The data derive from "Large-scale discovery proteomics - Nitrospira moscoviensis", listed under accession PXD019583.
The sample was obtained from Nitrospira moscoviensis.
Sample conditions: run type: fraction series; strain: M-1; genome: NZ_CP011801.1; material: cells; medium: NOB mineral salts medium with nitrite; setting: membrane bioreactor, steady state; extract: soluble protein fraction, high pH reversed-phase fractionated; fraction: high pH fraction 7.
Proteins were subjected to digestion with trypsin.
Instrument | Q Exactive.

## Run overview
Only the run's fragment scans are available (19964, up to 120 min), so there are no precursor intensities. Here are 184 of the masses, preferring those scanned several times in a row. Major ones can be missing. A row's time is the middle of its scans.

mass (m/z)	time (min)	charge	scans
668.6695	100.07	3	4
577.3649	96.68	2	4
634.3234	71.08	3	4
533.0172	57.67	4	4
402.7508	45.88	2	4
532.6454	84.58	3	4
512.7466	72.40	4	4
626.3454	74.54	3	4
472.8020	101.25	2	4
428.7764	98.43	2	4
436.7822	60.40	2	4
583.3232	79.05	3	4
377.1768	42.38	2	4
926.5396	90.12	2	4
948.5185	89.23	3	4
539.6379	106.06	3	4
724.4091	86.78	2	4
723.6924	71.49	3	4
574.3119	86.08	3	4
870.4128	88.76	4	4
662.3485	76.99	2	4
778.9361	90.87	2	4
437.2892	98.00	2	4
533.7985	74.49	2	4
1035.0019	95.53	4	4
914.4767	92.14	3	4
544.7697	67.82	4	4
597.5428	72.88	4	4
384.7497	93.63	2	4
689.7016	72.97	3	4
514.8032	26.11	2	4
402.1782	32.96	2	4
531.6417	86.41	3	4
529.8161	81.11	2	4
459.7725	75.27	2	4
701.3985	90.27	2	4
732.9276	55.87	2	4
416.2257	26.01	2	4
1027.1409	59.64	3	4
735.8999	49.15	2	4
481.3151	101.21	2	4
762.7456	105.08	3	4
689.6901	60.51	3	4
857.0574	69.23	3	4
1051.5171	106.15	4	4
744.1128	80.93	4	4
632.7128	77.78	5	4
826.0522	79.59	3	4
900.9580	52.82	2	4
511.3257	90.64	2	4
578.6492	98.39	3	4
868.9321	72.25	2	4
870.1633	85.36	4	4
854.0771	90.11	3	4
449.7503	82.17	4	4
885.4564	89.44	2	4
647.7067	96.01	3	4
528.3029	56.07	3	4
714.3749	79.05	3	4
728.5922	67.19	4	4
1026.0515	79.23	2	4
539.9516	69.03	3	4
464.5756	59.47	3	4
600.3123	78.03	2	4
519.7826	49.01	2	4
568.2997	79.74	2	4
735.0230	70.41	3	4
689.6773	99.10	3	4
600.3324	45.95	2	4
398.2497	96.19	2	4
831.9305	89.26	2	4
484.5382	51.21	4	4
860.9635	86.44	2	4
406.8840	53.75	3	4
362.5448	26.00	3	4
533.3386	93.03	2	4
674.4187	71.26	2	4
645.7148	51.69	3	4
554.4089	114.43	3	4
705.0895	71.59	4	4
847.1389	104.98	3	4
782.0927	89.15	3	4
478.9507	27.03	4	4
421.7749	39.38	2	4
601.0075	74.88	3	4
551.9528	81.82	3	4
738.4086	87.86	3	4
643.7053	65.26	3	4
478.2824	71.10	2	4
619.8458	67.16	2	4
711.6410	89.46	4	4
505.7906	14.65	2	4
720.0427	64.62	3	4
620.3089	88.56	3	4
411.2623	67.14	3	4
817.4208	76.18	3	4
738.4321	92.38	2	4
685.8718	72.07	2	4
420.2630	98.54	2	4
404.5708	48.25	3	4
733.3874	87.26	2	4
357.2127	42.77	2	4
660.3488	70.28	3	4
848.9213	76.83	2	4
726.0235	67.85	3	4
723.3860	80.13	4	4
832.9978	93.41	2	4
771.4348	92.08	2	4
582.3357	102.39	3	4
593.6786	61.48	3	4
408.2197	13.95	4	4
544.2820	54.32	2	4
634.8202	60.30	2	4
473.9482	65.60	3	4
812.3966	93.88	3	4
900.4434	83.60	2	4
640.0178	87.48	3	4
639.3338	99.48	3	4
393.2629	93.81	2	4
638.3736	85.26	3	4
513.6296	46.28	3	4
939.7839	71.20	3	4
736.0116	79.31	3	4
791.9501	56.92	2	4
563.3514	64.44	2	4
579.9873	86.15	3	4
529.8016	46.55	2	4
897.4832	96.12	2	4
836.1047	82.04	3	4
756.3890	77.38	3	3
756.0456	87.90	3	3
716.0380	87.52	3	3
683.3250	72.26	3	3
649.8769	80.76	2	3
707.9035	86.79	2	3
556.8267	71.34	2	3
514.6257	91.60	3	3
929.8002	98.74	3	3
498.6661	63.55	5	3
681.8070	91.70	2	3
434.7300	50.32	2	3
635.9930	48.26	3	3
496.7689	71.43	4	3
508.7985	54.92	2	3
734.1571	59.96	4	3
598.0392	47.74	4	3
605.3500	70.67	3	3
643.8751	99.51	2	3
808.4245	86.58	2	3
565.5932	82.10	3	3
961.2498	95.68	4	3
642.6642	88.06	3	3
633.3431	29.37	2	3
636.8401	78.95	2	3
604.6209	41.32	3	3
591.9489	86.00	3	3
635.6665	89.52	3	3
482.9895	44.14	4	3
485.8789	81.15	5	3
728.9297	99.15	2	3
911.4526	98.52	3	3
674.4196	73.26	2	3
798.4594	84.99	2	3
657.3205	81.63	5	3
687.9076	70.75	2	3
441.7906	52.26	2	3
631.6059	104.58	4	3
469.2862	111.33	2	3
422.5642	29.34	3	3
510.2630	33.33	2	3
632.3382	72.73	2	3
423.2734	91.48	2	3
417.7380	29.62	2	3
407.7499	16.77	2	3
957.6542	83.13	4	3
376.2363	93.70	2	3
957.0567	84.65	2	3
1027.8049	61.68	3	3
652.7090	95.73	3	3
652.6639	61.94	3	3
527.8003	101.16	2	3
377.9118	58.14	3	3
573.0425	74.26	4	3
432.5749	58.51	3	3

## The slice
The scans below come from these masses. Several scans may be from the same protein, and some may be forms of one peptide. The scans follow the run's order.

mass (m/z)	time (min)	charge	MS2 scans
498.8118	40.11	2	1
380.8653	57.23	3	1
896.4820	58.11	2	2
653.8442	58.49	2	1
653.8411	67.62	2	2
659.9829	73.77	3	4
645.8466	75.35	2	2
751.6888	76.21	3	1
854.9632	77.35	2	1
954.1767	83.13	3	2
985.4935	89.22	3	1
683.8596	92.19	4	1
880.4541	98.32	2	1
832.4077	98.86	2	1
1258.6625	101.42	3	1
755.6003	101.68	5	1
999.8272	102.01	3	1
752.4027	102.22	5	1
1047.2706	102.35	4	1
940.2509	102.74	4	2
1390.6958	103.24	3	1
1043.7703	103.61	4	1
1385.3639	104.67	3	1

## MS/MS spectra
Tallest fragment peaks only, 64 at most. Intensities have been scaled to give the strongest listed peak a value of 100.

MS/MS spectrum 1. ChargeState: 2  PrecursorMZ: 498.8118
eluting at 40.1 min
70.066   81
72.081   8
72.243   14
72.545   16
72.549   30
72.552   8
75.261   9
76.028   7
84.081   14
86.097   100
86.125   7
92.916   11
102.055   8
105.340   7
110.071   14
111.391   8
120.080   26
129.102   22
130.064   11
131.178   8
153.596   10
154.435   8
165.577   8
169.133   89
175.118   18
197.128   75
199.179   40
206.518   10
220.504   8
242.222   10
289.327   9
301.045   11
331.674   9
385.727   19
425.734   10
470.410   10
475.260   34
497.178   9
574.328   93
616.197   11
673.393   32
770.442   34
Peptide candidates:
1. LIPVVSAAAR (99%)
Peak annotations:
175.118 → y1
475.260 → y5
574.328 → y6
673.393 → y7
770.442 → y8
385.727 → y8++
199.179 → a2
169.133 → PV-CO internal
197.128 → PV internal
70.066 → imm. P
72.081 → imm. V
86.097 → imm. L/I

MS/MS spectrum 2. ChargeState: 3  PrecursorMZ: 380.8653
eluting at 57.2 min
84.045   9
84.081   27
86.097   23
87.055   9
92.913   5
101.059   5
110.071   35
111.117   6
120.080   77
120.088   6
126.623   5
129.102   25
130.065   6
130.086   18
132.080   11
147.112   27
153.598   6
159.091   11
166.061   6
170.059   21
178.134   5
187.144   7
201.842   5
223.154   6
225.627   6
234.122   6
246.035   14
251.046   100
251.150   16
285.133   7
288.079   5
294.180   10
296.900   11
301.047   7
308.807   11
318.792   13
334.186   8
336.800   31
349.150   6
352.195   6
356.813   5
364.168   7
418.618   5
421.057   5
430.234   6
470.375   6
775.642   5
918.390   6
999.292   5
Peptide candidates:
1. TLHFSNFFK (90%)
Peak annotations:
147.112 → y1
294.180 → y2
352.195 → b3
129.102 → y1-H2O
130.086 → y1-NH3
334.186 → b3-H2O
187.144 → a2
349.150 → FSN internal
84.081 → imm. K-NH3
86.097 → imm. L/I
87.055 → imm. N
110.071 → imm. H
120.080 → imm. F

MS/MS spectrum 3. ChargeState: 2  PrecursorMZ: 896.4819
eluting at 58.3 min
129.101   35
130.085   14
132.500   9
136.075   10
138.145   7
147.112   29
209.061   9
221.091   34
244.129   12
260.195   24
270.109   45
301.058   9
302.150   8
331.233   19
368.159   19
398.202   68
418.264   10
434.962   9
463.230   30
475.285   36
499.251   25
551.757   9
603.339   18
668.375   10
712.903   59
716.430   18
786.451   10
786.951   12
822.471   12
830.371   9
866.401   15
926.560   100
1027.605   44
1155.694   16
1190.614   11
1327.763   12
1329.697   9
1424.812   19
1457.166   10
Peptide candidates:
1. YGFPGDKTPIIQGSALK (99%)
Peak annotations:
147.112 → y1
260.195 → y2
331.233 → y3
418.264 → y4
475.285 → y5
603.339 → y6
716.430 → y7
926.560 → y9
1027.605 → y10
1155.694 → y11
1327.763 → y13
1424.812 → y14
712.903 → y14++
786.451 → y15++
221.091 → b2
368.159 → b3
866.401 → b8
129.101 → y1-H2O
130.085 → y1-NH3
244.129 → DK internal
270.109 → PGD internal
302.150 → GFP internal
398.202 → PGDK internal
499.251 → PGDKT internal
136.075 → imm. Y
786.951 → y15++ isotope

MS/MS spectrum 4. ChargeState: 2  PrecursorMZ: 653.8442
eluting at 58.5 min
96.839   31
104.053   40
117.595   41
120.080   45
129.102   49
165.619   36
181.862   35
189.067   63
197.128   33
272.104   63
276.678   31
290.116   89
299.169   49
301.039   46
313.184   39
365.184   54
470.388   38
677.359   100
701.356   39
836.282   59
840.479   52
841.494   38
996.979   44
Peptide candidates:
1. MGTLNLAQLM[+15.9949]AK (90%)
Peak annotations:
365.184 → y3
677.359 → y6
189.067 → b2
290.116 → b3
701.356 → b7
129.102 → y1-H2O
272.104 → b3-H2O
299.169 → NLA internal
313.184 → LAQ internal
104.053 → imm. M

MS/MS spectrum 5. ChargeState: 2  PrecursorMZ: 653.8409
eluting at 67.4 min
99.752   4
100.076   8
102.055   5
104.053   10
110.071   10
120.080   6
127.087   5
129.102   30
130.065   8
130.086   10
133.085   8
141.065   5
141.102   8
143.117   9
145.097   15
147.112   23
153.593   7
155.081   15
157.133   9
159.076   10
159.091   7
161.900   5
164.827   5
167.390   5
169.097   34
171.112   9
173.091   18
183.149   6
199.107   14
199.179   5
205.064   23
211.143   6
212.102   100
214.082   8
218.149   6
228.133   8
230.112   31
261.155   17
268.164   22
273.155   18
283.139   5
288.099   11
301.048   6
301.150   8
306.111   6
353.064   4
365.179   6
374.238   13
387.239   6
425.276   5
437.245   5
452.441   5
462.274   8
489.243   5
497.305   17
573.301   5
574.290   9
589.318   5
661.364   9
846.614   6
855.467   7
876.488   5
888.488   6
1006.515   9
Peptide candidates:
1. M[+15.9949]GTLNLAQLMAK (90%)
Peak annotations:
147.112 → y1
218.149 → y2
462.274 → y4
661.364 → y6
888.488 → y8
205.064 → b2
306.111 → b3
129.102 → y1-H2O
130.086 → y1-NH3
573.301 → y5-NH3
141.065 → b2-CH4SO
288.099 → b3-H2O
104.053 → imm. M

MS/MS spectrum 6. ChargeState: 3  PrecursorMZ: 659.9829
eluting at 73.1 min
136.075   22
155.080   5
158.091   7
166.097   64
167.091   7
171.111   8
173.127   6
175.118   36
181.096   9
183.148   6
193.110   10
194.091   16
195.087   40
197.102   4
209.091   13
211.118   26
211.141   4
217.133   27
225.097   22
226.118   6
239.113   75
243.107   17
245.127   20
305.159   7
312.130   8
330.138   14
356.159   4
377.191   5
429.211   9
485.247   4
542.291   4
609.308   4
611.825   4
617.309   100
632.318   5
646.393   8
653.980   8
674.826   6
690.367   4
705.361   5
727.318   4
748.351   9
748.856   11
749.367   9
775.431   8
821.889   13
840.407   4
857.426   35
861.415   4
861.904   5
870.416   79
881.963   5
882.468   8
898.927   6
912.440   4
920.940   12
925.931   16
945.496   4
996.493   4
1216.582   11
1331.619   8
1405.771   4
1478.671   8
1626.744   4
Peptide candidates:
1. HTPFFN[+0.9840]GYRPQFYFR (99%)
Peak annotations:
175.118 → y1
485.247 → y3
632.318 → y4
857.426 → y6
617.309 → y9++
674.826 → y10++
748.351 → y11++
821.889 → y12++
870.416 → y13++
920.940 → y14++
239.113 → b2
158.091 → y1-NH3
305.159 → y2-NH3
840.407 → y6-NH3
996.493 → y7-NH3
1216.582 → y9-NH3
1331.619 → y10-NH3
1478.671 → y11-NH3
861.904 → y13-NH3++
727.318 → b6-H2O
211.118 → a2
653.980 → parent-H2O+++
217.133 → PF-CO internal
226.118 → PQ internal
245.127 → PF internal
377.191 → GYR internal
136.075 → imm. Y
748.856 → y11++ isotope

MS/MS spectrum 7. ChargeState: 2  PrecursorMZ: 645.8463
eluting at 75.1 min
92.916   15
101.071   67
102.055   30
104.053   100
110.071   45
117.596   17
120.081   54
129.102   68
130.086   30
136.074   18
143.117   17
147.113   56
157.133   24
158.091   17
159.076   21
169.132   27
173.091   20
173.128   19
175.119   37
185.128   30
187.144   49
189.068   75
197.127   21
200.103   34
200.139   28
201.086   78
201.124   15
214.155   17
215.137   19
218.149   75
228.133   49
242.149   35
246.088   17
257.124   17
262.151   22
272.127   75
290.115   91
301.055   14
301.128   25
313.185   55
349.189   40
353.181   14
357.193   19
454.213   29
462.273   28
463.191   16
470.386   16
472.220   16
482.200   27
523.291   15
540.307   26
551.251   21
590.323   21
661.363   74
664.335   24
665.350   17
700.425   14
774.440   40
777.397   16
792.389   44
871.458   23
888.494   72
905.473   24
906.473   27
Compared with scan 5, this peptide measures about 15.99 Da lighter. The peaks in common include that scan's y1, y2, y4, y6 and y8. Moved by the same mass: scan 5's b2 to 189.068, b3 to 290.115.
Peptide candidates:
1. MGTLNLAQLMAK (99%)
Peak annotations:
147.113 → y1
218.149 → y2
349.189 → y3
462.273 → y4
661.363 → y6
888.494 → y8
189.068 → b2
290.115 → b3
129.102 → y1-H2O
130.086 → y1-NH3
200.139 → y2-H2O
201.124 → y2-NH3
313.185 → LAQ internal
101.071 → imm. Q
104.053 → imm. M

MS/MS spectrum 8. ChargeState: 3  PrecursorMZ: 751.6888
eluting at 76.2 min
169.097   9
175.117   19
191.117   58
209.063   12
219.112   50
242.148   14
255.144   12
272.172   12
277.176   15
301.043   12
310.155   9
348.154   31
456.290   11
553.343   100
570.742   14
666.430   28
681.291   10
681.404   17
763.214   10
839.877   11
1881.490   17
Peptide candidates: unassigned

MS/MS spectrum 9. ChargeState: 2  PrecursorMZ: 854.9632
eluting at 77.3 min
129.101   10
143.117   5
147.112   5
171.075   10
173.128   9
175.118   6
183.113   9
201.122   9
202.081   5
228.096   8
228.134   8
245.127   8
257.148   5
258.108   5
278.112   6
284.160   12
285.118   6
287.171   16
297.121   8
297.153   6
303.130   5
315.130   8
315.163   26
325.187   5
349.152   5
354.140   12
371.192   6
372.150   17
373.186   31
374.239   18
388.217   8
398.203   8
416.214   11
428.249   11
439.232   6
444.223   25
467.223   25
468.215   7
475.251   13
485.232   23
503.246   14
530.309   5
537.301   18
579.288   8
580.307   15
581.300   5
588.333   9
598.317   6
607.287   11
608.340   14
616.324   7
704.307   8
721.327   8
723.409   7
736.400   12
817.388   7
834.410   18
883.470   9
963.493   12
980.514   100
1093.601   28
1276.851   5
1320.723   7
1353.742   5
Peptide candidates:
1. ISTSGGIIPFQAYNLK (99%)
Peak annotations:
147.112 → y1
374.239 → y3
537.301 → y4
608.340 → y5
736.400 → y6
883.470 → y7
980.514 → y8
1093.601 → y9
1320.723 → y12
201.122 → b2
503.246 → b6
616.324 → b7
129.101 → y1-H2O
963.493 → y8-NH3
183.113 → b2-H2O
284.160 → b3-H2O
371.192 → b4-H2O
485.232 → b6-H2O
598.317 → b7-H2O
173.128 → a2
475.251 → a6
588.333 → a7
202.081 → SGG internal
228.134 → NL internal
245.127 → PF internal
278.112 → YN internal
303.130 → TSGG internal
315.163 → SGGI internal
349.152 → AYN internal
373.186 → PFQ internal
444.223 → PFQA internal
607.287 → PFQAY internal
721.327 → PFQAYN internal

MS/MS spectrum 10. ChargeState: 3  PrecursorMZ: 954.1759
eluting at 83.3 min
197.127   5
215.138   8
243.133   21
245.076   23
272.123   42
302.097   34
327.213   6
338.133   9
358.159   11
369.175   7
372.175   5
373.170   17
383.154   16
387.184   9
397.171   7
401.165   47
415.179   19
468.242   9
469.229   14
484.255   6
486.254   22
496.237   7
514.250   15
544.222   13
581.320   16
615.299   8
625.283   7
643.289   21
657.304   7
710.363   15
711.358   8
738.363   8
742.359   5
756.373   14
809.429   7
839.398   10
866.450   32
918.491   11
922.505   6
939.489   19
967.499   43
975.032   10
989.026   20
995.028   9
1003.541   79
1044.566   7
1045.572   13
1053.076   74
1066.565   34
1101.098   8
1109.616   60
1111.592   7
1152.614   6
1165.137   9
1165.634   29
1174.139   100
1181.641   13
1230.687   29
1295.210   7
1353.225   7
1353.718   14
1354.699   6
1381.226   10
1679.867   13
Peptide candidates:
1. VGDEIEIVGLRPTQSTVVTGVEMFRK (99%)
Peak annotations:
581.320 → y4
710.363 → y5
809.429 → y6
866.450 → y7
967.499 → y8
484.255 → y8++
1066.565 → y9
1165.634 → y10
1353.718 → y12
1679.867 → y15
918.491 → y16++
975.032 → y17++
1003.541 → y18++
1053.076 → y19++
1109.616 → y20++
1174.139 → y21++
1230.687 → y22++
1295.210 → y23++
1381.226 → y25++
272.123 → b3
401.165 → b4
514.250 → b5
643.289 → b6
756.373 → b7
1181.641 → b11
995.028 → y18-NH3++
1044.566 → y19-NH3++
1101.098 → y20-NH3++
1165.137 → y21-H2O++
383.154 → b4-H2O
496.237 → b5-H2O
625.283 → b6-H2O
738.363 → b7-H2O
989.026 → b19-H2O++
373.170 → a4
486.254 → a5
615.299 → a6
215.138 → EI-CO internal
243.133 → EI internal
245.076 → DE internal
302.097 → GDE internal
327.213 → GLR internal
358.159 → DEI internal
372.175 → EIE internal
387.184 → TGVE internal
415.179 → GDEI internal

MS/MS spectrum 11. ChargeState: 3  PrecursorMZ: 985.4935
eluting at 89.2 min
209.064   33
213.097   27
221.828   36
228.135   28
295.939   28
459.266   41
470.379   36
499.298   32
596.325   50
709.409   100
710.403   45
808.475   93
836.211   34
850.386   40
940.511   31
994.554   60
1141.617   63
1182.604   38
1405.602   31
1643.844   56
Peptide candidates:
1. APDLREPATQTMSDGELFWVIHNGIR as its M+1 isotope (90%)
Peak annotations:
459.266 → y4
596.325 → y5
709.409 → y6
808.475 → y7
994.554 → y8
1141.617 → y9
850.386 → b16++

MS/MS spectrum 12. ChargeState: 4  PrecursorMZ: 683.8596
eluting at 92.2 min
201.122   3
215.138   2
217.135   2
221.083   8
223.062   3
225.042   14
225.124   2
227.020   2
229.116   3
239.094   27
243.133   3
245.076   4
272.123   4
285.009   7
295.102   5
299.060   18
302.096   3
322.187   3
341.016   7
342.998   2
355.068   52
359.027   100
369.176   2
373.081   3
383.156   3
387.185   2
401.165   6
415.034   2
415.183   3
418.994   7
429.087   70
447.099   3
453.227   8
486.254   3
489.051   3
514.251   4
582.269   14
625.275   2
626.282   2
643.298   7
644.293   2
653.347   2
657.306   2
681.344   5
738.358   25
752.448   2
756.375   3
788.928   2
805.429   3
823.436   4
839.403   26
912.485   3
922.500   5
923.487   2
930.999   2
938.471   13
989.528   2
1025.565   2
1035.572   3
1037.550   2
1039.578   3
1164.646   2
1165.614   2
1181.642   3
Relative to scan 10, the neutral mass is about 128.10 Da lighter. The peaks in common include that scan's b3, b4, b5, b6, b7 and b11. Shifted by that mass: scan 10's y4 to 453.227 (y3 here), y5 to 582.269 (y4 here), y6 to 681.344 (y5 here), y7 to 738.358 (y6 here), y8 to 839.403 (y7 here).
Peptide candidates:
1. VGDEIEIVGLRPTQSTVVTGVEMFR (99%)
Peak annotations:
322.187 → y2
453.227 → y3
582.269 → y4
681.344 → y5
738.358 → y6
839.403 → y7
938.471 → y8
1037.550 → y9
272.123 → b3
401.165 → b4
514.251 → b5
643.298 → b6
756.375 → b7
912.485 → b9
1025.565 → b10
1181.642 → b11
930.999 → y17-NH3++
383.156 → b4-H2O
625.275 → b6-H2O
1164.646 → b11-NH3
788.928 → b15-H2O++
989.528 → b19-NH3++
486.254 → a5
302.096 → GDE internal
387.185 → TGVE internal
415.183 → GDEI internal

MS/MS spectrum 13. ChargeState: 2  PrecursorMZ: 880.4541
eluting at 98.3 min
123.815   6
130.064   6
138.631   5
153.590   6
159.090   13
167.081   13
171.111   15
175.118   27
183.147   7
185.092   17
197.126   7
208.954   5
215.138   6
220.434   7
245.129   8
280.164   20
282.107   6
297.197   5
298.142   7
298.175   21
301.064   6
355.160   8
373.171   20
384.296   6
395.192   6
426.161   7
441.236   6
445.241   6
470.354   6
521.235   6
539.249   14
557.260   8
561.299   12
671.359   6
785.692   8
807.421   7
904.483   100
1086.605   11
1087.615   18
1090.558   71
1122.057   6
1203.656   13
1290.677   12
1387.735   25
Peptide candidates:
1. IGSDPSIWPFVTLGDR (99%)
Peak annotations:
175.118 → y1
561.299 → y5
807.421 → y7
904.483 → y8
1090.558 → y9
1203.656 → y10
1290.677 → y11
1387.735 → y12
171.111 → b2
373.171 → b4
557.260 → b6
355.160 → b4-H2O
539.249 → b6-H2O
167.081 → PS-H2O internal
185.092 → PS internal
197.126 → TL-H2O internal
215.138 → TL internal
245.129 → PF internal
280.164 → PSI-H2O internal
298.175 → PSI internal
445.241 → PFVT internal
159.090 → imm. W

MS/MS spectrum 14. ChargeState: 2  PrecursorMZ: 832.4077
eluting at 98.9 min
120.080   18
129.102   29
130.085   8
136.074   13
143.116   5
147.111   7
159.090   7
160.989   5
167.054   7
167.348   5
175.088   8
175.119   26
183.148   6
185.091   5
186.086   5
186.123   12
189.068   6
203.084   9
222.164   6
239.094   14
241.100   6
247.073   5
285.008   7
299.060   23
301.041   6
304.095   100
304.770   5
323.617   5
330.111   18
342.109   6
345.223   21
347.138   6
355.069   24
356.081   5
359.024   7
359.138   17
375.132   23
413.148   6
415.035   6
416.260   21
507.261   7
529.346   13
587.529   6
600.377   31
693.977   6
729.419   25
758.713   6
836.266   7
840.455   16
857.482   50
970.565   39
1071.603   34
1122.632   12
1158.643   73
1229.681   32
Peptide candidates:
1. MGDMASTLQEALAGIR (99%)
Peak annotations:
175.119 → y1
345.223 → y3
416.260 → y4
529.346 → y5
600.377 → y6
729.419 → y7
857.482 → y8
970.565 → y9
1071.603 → y10
1158.643 → y11
1229.681 → y12
189.068 → b2
304.095 → b3
840.455 → y8-NH3
175.088 → MA-CO internal
203.084 → MA internal
247.073 → DM internal
375.132 → GDMA internal

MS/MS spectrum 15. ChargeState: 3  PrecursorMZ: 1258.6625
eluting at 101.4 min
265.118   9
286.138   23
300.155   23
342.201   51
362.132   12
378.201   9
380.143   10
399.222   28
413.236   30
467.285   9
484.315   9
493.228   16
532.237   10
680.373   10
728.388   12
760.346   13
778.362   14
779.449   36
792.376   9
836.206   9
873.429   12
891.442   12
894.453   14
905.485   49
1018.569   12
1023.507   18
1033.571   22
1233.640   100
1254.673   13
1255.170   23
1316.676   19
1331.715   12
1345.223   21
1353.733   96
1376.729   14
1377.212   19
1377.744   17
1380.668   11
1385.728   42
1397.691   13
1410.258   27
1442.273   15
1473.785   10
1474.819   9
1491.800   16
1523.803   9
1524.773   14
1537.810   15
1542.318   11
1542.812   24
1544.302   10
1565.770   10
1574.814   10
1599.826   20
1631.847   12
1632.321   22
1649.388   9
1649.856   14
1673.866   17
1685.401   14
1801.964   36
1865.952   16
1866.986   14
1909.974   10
Peptide candidates:
1. LLDAVDTYIPTPQRPIDKPFLM[+15.9949]PIEDVFTISGR (90%)
Peak annotations:
680.373 → y6
779.449 → y7
894.453 → y8
1023.507 → y9
1233.640 → y11
1380.668 → y12
1865.952 → y16
1385.728 → y24++
1442.273 → y25++
1523.803 → y26++
1631.847 → y28++
342.201 → b3
413.236 → b4
728.388 → b7
891.442 → b8
1316.676 → y12-CH4SO
1353.733 → y24-CH4SO++
1376.729 → y24-H2O++
1377.212 → y24-NH3++
1491.800 → y26-CH4SO++
873.429 → b8-H2O
286.138 → DAV internal
300.155 → LDA internal
362.132 → DTY-H2O internal
378.201 → TYI internal
380.143 → DTY internal
399.222 → LDAV internal
493.228 → DTYI internal

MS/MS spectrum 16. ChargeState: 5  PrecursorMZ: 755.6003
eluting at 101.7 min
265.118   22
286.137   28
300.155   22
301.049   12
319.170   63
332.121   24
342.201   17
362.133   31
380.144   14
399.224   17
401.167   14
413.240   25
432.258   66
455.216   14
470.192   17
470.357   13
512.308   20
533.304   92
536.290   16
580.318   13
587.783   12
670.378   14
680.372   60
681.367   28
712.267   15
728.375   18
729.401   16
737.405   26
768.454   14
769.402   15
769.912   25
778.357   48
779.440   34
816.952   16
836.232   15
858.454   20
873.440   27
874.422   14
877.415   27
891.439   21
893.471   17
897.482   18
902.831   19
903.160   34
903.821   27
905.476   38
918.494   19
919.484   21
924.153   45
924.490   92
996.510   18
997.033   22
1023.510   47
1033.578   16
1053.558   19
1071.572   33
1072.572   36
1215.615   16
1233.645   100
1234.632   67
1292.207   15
Same neutral mass as scan 15, at another charge and at about the same time. The peaks in common include scan 15's b3, b4, b7, b8, y6, y7, y9 and y11.
Peptide candidates:
1. LLDAVDTYIPTPQRPIDKPFLM[+15.9949]PIEDVFTISGR (90%)
Peak annotations:
319.170 → y3
432.258 → y4
533.304 → y5
680.372 → y6
779.440 → y7
1023.510 → y9
1233.645 → y11
924.153 → y24+++
342.201 → b3
413.240 → b4
512.308 → b5
728.375 → b7
891.439 → b8
897.482 → b16++
1215.615 → y11-H2O
924.490 → y16-H2O++
873.440 → b8-H2O
265.118 → TY internal
286.137 → DAV internal
300.155 → LDA internal
362.133 → DTY-H2O internal
380.144 → DTY internal
399.224 → LDAV internal
401.167 → DAVD internal
455.216 → PIED internal
580.318 → PTPQR internal

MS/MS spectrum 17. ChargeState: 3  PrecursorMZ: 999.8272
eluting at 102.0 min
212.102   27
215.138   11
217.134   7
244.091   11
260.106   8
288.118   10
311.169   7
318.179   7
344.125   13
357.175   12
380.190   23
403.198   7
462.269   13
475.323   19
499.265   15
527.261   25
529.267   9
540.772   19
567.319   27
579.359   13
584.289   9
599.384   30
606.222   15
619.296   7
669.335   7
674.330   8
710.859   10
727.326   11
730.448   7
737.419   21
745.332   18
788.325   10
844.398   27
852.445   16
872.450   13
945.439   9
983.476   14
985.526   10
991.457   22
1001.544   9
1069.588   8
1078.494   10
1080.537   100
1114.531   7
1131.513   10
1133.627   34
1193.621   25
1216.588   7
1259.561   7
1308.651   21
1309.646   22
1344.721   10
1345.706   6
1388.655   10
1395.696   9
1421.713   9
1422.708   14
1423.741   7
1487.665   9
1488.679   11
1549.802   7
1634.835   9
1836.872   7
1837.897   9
Peptide candidates:
1. AVFPGGPAFSMVTADQLDLPMDFDSLKK (90%)
Peak annotations:
475.323 → y4
737.419 → y6
852.445 → y7
983.476 → y8
1080.537 → y9
540.772 → y9++
1193.621 → y10
1308.651 → y11
1421.713 → y12
1549.802 → y13
1836.872 → y16
318.179 → b3
529.267 → b6
212.102 → PGG internal
288.118 → TAD internal
344.125 → PMD internal
357.175 → DQL internal
380.190 → PGGPA internal
403.198 → PAFS internal
527.261 → PGGPAF internal
606.222 → PMDFD internal
1309.646 → y11 isotope
1422.708 → y12 isotope

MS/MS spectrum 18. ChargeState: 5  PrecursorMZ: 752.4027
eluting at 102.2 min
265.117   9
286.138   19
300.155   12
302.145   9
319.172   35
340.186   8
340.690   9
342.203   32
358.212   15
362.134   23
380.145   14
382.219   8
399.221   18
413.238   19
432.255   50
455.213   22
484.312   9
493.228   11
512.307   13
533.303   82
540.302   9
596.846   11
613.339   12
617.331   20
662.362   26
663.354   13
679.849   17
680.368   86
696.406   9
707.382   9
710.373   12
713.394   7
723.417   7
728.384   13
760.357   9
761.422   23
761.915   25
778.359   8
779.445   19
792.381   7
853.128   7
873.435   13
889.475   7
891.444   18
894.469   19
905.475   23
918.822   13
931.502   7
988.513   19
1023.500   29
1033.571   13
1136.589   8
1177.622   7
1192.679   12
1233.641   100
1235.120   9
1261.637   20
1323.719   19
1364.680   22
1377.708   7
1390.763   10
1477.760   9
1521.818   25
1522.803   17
Relative to scan 16, this peptide measures about 15.99 Da lighter. The peaks in common include scan 16's b8, y3, y4, y5, y6, y7, y9 and y11. Moved by the same mass, divided by the ion's charge: scan 16's y24+++ to 918.822.
Peptide candidates:
1. LLDAVDTYIPTPQRPIDKPFLMPIEDVFTISGR (99%)
Peak annotations:
319.172 → y3
432.255 → y4
533.303 → y5
680.368 → y6
340.690 → y6++
779.445 → y7
894.469 → y8
1023.500 → y9
1136.589 → y10
1233.641 → y11
617.331 → y11++
1364.680 → y12
1477.760 → y13
918.822 → y24+++
342.203 → b3
413.238 → b4
512.307 → b5
728.384 → b7
891.444 → b8
302.145 → y3-NH3
662.362 → y6-H2O
663.354 → y6-NH3
761.422 → y7-H2O
710.373 → b7-H2O
873.435 → b8-H2O
484.312 → a5
265.117 → TY internal
286.138 → DAV internal
300.155 → LDA internal
340.186 → PIE internal
358.212 → PFL internal
362.134 → DTY-H2O internal
380.145 → DTY internal
382.219 → PQR internal
399.221 → LDAV internal
455.213 → PIED internal
493.228 → DTYI internal
707.382 → PQRPID internal

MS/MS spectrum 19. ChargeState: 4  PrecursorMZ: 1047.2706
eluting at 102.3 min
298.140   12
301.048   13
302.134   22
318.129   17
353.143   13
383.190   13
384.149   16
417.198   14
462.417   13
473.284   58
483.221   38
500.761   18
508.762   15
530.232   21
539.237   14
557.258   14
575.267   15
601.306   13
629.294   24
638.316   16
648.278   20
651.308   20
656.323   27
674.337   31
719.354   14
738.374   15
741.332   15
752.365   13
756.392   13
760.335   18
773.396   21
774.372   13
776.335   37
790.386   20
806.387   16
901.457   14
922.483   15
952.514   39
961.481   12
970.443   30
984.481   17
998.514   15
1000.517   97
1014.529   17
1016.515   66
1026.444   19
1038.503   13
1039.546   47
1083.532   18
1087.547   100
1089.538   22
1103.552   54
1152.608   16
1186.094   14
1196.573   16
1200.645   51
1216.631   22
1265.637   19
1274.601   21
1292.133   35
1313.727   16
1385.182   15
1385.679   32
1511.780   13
Peptide candidates:
1. TTDVTGVVQLNPGVEM[+15.9949]VM[+15.9949]PGDNVSVTAELISPIAMDQGLR (85%)
Peak annotations:
473.284 → y4
719.354 → y6
790.386 → y7
1000.517 → y9
500.761 → y9++
1087.547 → y10
1200.645 → y11
1313.727 → y12
318.129 → b3
417.198 → b4
575.267 → b6
674.337 → b7
773.396 → b8
901.457 → b9
1014.529 → b10
998.514 → y19-H2O++
557.258 → b6-H2O
656.323 → b7-H2O
1265.637 → b13-NH3
302.134 → TAE internal
383.190 → PGVE internal
384.149 → PGDN internal
483.221 → PGDNV internal
629.294 → PGVEM[+15.9949]V internal

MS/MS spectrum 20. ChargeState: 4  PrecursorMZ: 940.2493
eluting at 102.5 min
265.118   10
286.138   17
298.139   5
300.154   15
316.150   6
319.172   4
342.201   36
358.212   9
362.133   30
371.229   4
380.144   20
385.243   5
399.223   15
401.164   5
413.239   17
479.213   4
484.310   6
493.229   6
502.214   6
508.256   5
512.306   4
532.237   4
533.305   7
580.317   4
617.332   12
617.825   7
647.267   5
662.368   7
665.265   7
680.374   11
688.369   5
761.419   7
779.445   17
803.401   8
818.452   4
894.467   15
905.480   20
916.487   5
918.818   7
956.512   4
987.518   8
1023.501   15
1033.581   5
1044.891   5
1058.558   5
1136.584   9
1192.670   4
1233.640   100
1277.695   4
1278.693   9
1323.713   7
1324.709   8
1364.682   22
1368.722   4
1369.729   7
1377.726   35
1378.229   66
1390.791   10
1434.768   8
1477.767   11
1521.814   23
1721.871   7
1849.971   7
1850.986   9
Same neutral mass as scan 18, at another charge and at about the same time. Shared peaks include that scan's y8, y9, y10, y11, y11++, y12, y13 and y24+++.
Peptide candidates:
1. LLDAVDTYIPTPQRPIDKPFLMPIEDVFTISGR (99%)
Peak annotations:
319.172 → y3
533.305 → y5
680.374 → y6
779.445 → y7
894.467 → y8
1023.501 → y9
1136.584 → y10
1233.640 → y11
617.332 → y11++
1364.682 → y12
1477.767 → y13
1721.871 → y15
1849.971 → y16
1278.693 → y22++
1377.726 → y24++
918.818 → y24+++
956.512 → y25+++
342.201 → b3
413.239 → b4
512.306 → b5
662.368 → y6-H2O
761.419 → y7-H2O
916.487 → y16-H2O++
1368.722 → y24-H2O++
1058.558 → b19-H2O++
385.243 → a4
484.310 → a5
265.118 → TY internal
286.138 → DAV internal
298.139 → VDT-H2O internal
300.154 → LDA internal
316.150 → VDT internal
358.212 → PFL internal
362.133 → DTY-H2O internal
380.144 → DTY internal
399.223 → LDAV internal
401.164 → DAVD internal
479.213 → VDTY internal
493.229 → DTYI internal
580.317 → PTPQR internal
1378.229 → y24++ isotope
1850.986 → y16 isotope

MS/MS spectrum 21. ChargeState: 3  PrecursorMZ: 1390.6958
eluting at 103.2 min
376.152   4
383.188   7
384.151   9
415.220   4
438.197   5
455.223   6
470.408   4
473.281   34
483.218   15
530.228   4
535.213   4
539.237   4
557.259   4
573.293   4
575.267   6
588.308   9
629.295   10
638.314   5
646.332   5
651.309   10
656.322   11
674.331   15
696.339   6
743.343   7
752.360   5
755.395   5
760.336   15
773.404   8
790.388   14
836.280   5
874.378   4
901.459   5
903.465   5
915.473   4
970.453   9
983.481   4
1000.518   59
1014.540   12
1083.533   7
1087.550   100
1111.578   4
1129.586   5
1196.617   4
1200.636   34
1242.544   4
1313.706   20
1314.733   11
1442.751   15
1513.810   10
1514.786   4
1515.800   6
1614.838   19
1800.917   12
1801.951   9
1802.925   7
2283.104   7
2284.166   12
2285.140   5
Peptide candidates:
1. TTDVTGVVQLNPGVEMVM[+15.9949]PGDNVSVTAELISPIAMDQGLR (50%)
2. TTDVTGVVQLNPGVEM[+15.9949]VMPGDNVSVTAELISPIAMDQGLR (40%)
These differ only in where the modification sits.
Peak annotations, taking the likeliest candidate:
473.281 → y4
588.308 → y5
790.388 → y7
903.465 → y8
1000.518 → y9
1087.550 → y10
1200.636 → y11
1313.706 → y12
1442.751 → y13
1513.810 → y14
1614.838 → y15
1800.917 → y17
575.267 → b6
674.331 → b7
773.404 → b8
901.459 → b9
1014.540 → b10
983.481 → y9-NH3
557.259 → b6-H2O
656.322 → b7-H2O
755.395 → b8-H2O
646.332 → a7
383.188 → PGVE internal
384.151 → PGDN internal
483.218 → PGDNV internal

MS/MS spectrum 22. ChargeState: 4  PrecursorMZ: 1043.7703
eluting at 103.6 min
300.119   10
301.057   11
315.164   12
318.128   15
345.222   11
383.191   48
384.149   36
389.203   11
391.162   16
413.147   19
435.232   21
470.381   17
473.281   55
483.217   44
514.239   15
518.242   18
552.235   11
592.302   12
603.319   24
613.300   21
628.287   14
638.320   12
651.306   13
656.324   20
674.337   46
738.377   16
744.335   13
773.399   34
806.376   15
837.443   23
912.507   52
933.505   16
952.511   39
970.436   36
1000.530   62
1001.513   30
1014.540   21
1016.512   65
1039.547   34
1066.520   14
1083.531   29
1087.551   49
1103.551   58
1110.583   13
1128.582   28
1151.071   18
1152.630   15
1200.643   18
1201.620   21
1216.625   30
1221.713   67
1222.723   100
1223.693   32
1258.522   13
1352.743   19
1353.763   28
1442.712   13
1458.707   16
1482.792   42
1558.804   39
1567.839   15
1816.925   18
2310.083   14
Peptide candidates:
1. TTDVTGVVQLNPGVEMVMPGDNVSVTAELISPIAM[+15.9949]DQGLR as its M+2 isotope (75%)
2. TTDVTGVVQLNPGVEMVMPGDN[+0.9840]VSVTAELISPIAM[+15.9949]DQGLR as its M+1 isotope (15%)
The extra dalton could be deamidation or an isotope peak.
Peak annotations, taking the likeliest candidate:
345.222 → y3
473.281 → y4
806.376 → y7
1016.512 → y9
1103.551 → y10
1216.625 → y11
1816.925 → y17
318.128 → b3
518.242 → b5
674.337 → b7
773.399 → b8
1014.540 → b10
1128.582 → b11
952.511 → y9-CH4SO
1039.547 → y10-CH4SO
1152.630 → y11-CH4SO
300.119 → b3-H2O
656.324 → b7-H2O
1110.583 → b11-H2O
383.191 → PGVE internal
384.149 → PGDN internal
483.217 → PGDNV internal
613.300 → PGVEMV internal

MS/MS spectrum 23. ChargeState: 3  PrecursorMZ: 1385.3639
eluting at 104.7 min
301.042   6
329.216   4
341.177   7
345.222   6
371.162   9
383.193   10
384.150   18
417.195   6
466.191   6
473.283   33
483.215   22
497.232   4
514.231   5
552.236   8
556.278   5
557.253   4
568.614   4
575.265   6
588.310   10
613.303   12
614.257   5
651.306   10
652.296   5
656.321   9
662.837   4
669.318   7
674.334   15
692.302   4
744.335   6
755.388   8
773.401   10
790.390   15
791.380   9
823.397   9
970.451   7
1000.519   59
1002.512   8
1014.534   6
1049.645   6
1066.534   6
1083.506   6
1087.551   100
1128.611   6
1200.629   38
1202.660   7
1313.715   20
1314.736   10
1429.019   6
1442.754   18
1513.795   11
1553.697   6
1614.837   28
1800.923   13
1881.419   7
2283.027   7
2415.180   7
Against scan 19, the neutral mass is about 31.98 Da lighter. Shared peaks include scan 19's b8, b10, y4, y7, y9, y10, y11 and y12.
Peptide candidates:
1. TTDVTGVVQLNPGVEMVMPGDNVSVTAELISPIAMDQGLR (90%)
Peak annotations:
345.222 → y3
473.283 → y4
588.310 → y5
790.390 → y7
1000.519 → y9
1087.551 → y10
1200.629 → y11
1313.715 → y12
1442.754 → y13
1513.795 → y14
1614.837 → y15
1800.923 → y17
417.195 → b4
575.265 → b6
674.334 → b7
773.401 → b8
1014.534 → b10
557.253 → b6-H2O
656.321 → b7-H2O
755.388 → b8-H2O
383.193 → PGVE internal
384.150 → PGDN internal
483.215 → PGDNV internal
514.231 → PGVEM internal
613.303 → PGVEMV internal

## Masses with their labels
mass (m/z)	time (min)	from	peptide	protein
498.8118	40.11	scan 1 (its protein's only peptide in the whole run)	LIPVVSAAAR	folP (rests on one peptide)
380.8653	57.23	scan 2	TLHFSNFFK	nuoF
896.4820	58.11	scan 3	YGFPGDKTPIIQGSALK	tufB
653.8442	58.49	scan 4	MGTLNLAQLM[+15.9949]AK	nuoF
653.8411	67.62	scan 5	M[+15.9949]GTLNLAQLMAK	nuoF
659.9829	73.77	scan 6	HTPFFN[+0.9840]GYRPQFYFR	tufB
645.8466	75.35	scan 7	MGTLNLAQLMAK	nuoF
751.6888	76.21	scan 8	unlabelled	-
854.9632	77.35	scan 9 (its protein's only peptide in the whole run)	ISTSGGIIPFQAYNLK	nubp (rests on one peptide)
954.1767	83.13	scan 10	VGDEIEIVGLRPTQSTVVTGVEMFRK	tufB
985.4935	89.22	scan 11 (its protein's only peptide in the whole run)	APDLREPATQTMSDGELFWVIHNGIR as its M+1 isotope	Putative Cytochrome c (A0A0K2G829) (rests on one peptide)
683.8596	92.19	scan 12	VGDEIEIVGLRPTQSTVVTGVEMFR	tufB
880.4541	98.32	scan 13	IGSDPSIWPFVTLGDR	lpxD
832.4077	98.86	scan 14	MGDMASTLQEALAGIR	msbA
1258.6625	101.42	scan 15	LLDAVDTYIPTPQRPIDKPFLM[+15.9949]PIEDVFTISGR	tufB
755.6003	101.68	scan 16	LLDAVDTYIPTPQRPIDKPFLM[+15.9949]PIEDVFTISGR	tufB
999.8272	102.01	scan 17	AVFPGGPAFSMVTADQLDLPMDFDSLKK	nuoF
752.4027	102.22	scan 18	LLDAVDTYIPTPQRPIDKPFLMPIEDVFTISGR	tufB
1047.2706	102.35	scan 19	TTDVTGVVQLNPGVEM[+15.9949]VM[+15.9949]PGDNVSVTAELISPIAMDQGLR	tufB
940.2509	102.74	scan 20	LLDAVDTYIPTPQRPIDKPFLMPIEDVFTISGR	tufB
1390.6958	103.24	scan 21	TTDVTGVVQLNPGVEMVM[+15.9949]PGDNVSVTAELISPIAMDQGLR (site uncertain)	tufB
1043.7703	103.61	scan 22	TTDVTGVVQLNPGVEMVMPGDNVSVTAELISPIAM[+15.9949]DQGLR as its M+2 isotope (uncertain)	tufB
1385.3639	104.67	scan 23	TTDVTGVVQLNPGVEMVMPGDNVSVTAELISPIAMDQGLR	tufB

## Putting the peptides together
- Scans 2, 4, 5, 7 and 17: 3 peptides of NADH-quinone oxidoreductase, subunit F (nuoF, A0A0K2GHL7). These scans cover residues 283-310, 333-341 and 353-364 of its 430 residues.
- Scans 3, 6, 10, 12, 15, 16, 18, 19, 20, 21, 22 and 23: 6 peptides of Elongation factor Tu (tufB, A0A0K2G9S8). These scans cover residues 166-182, 199-231, 246-271 and 327-381 of its 401 residues.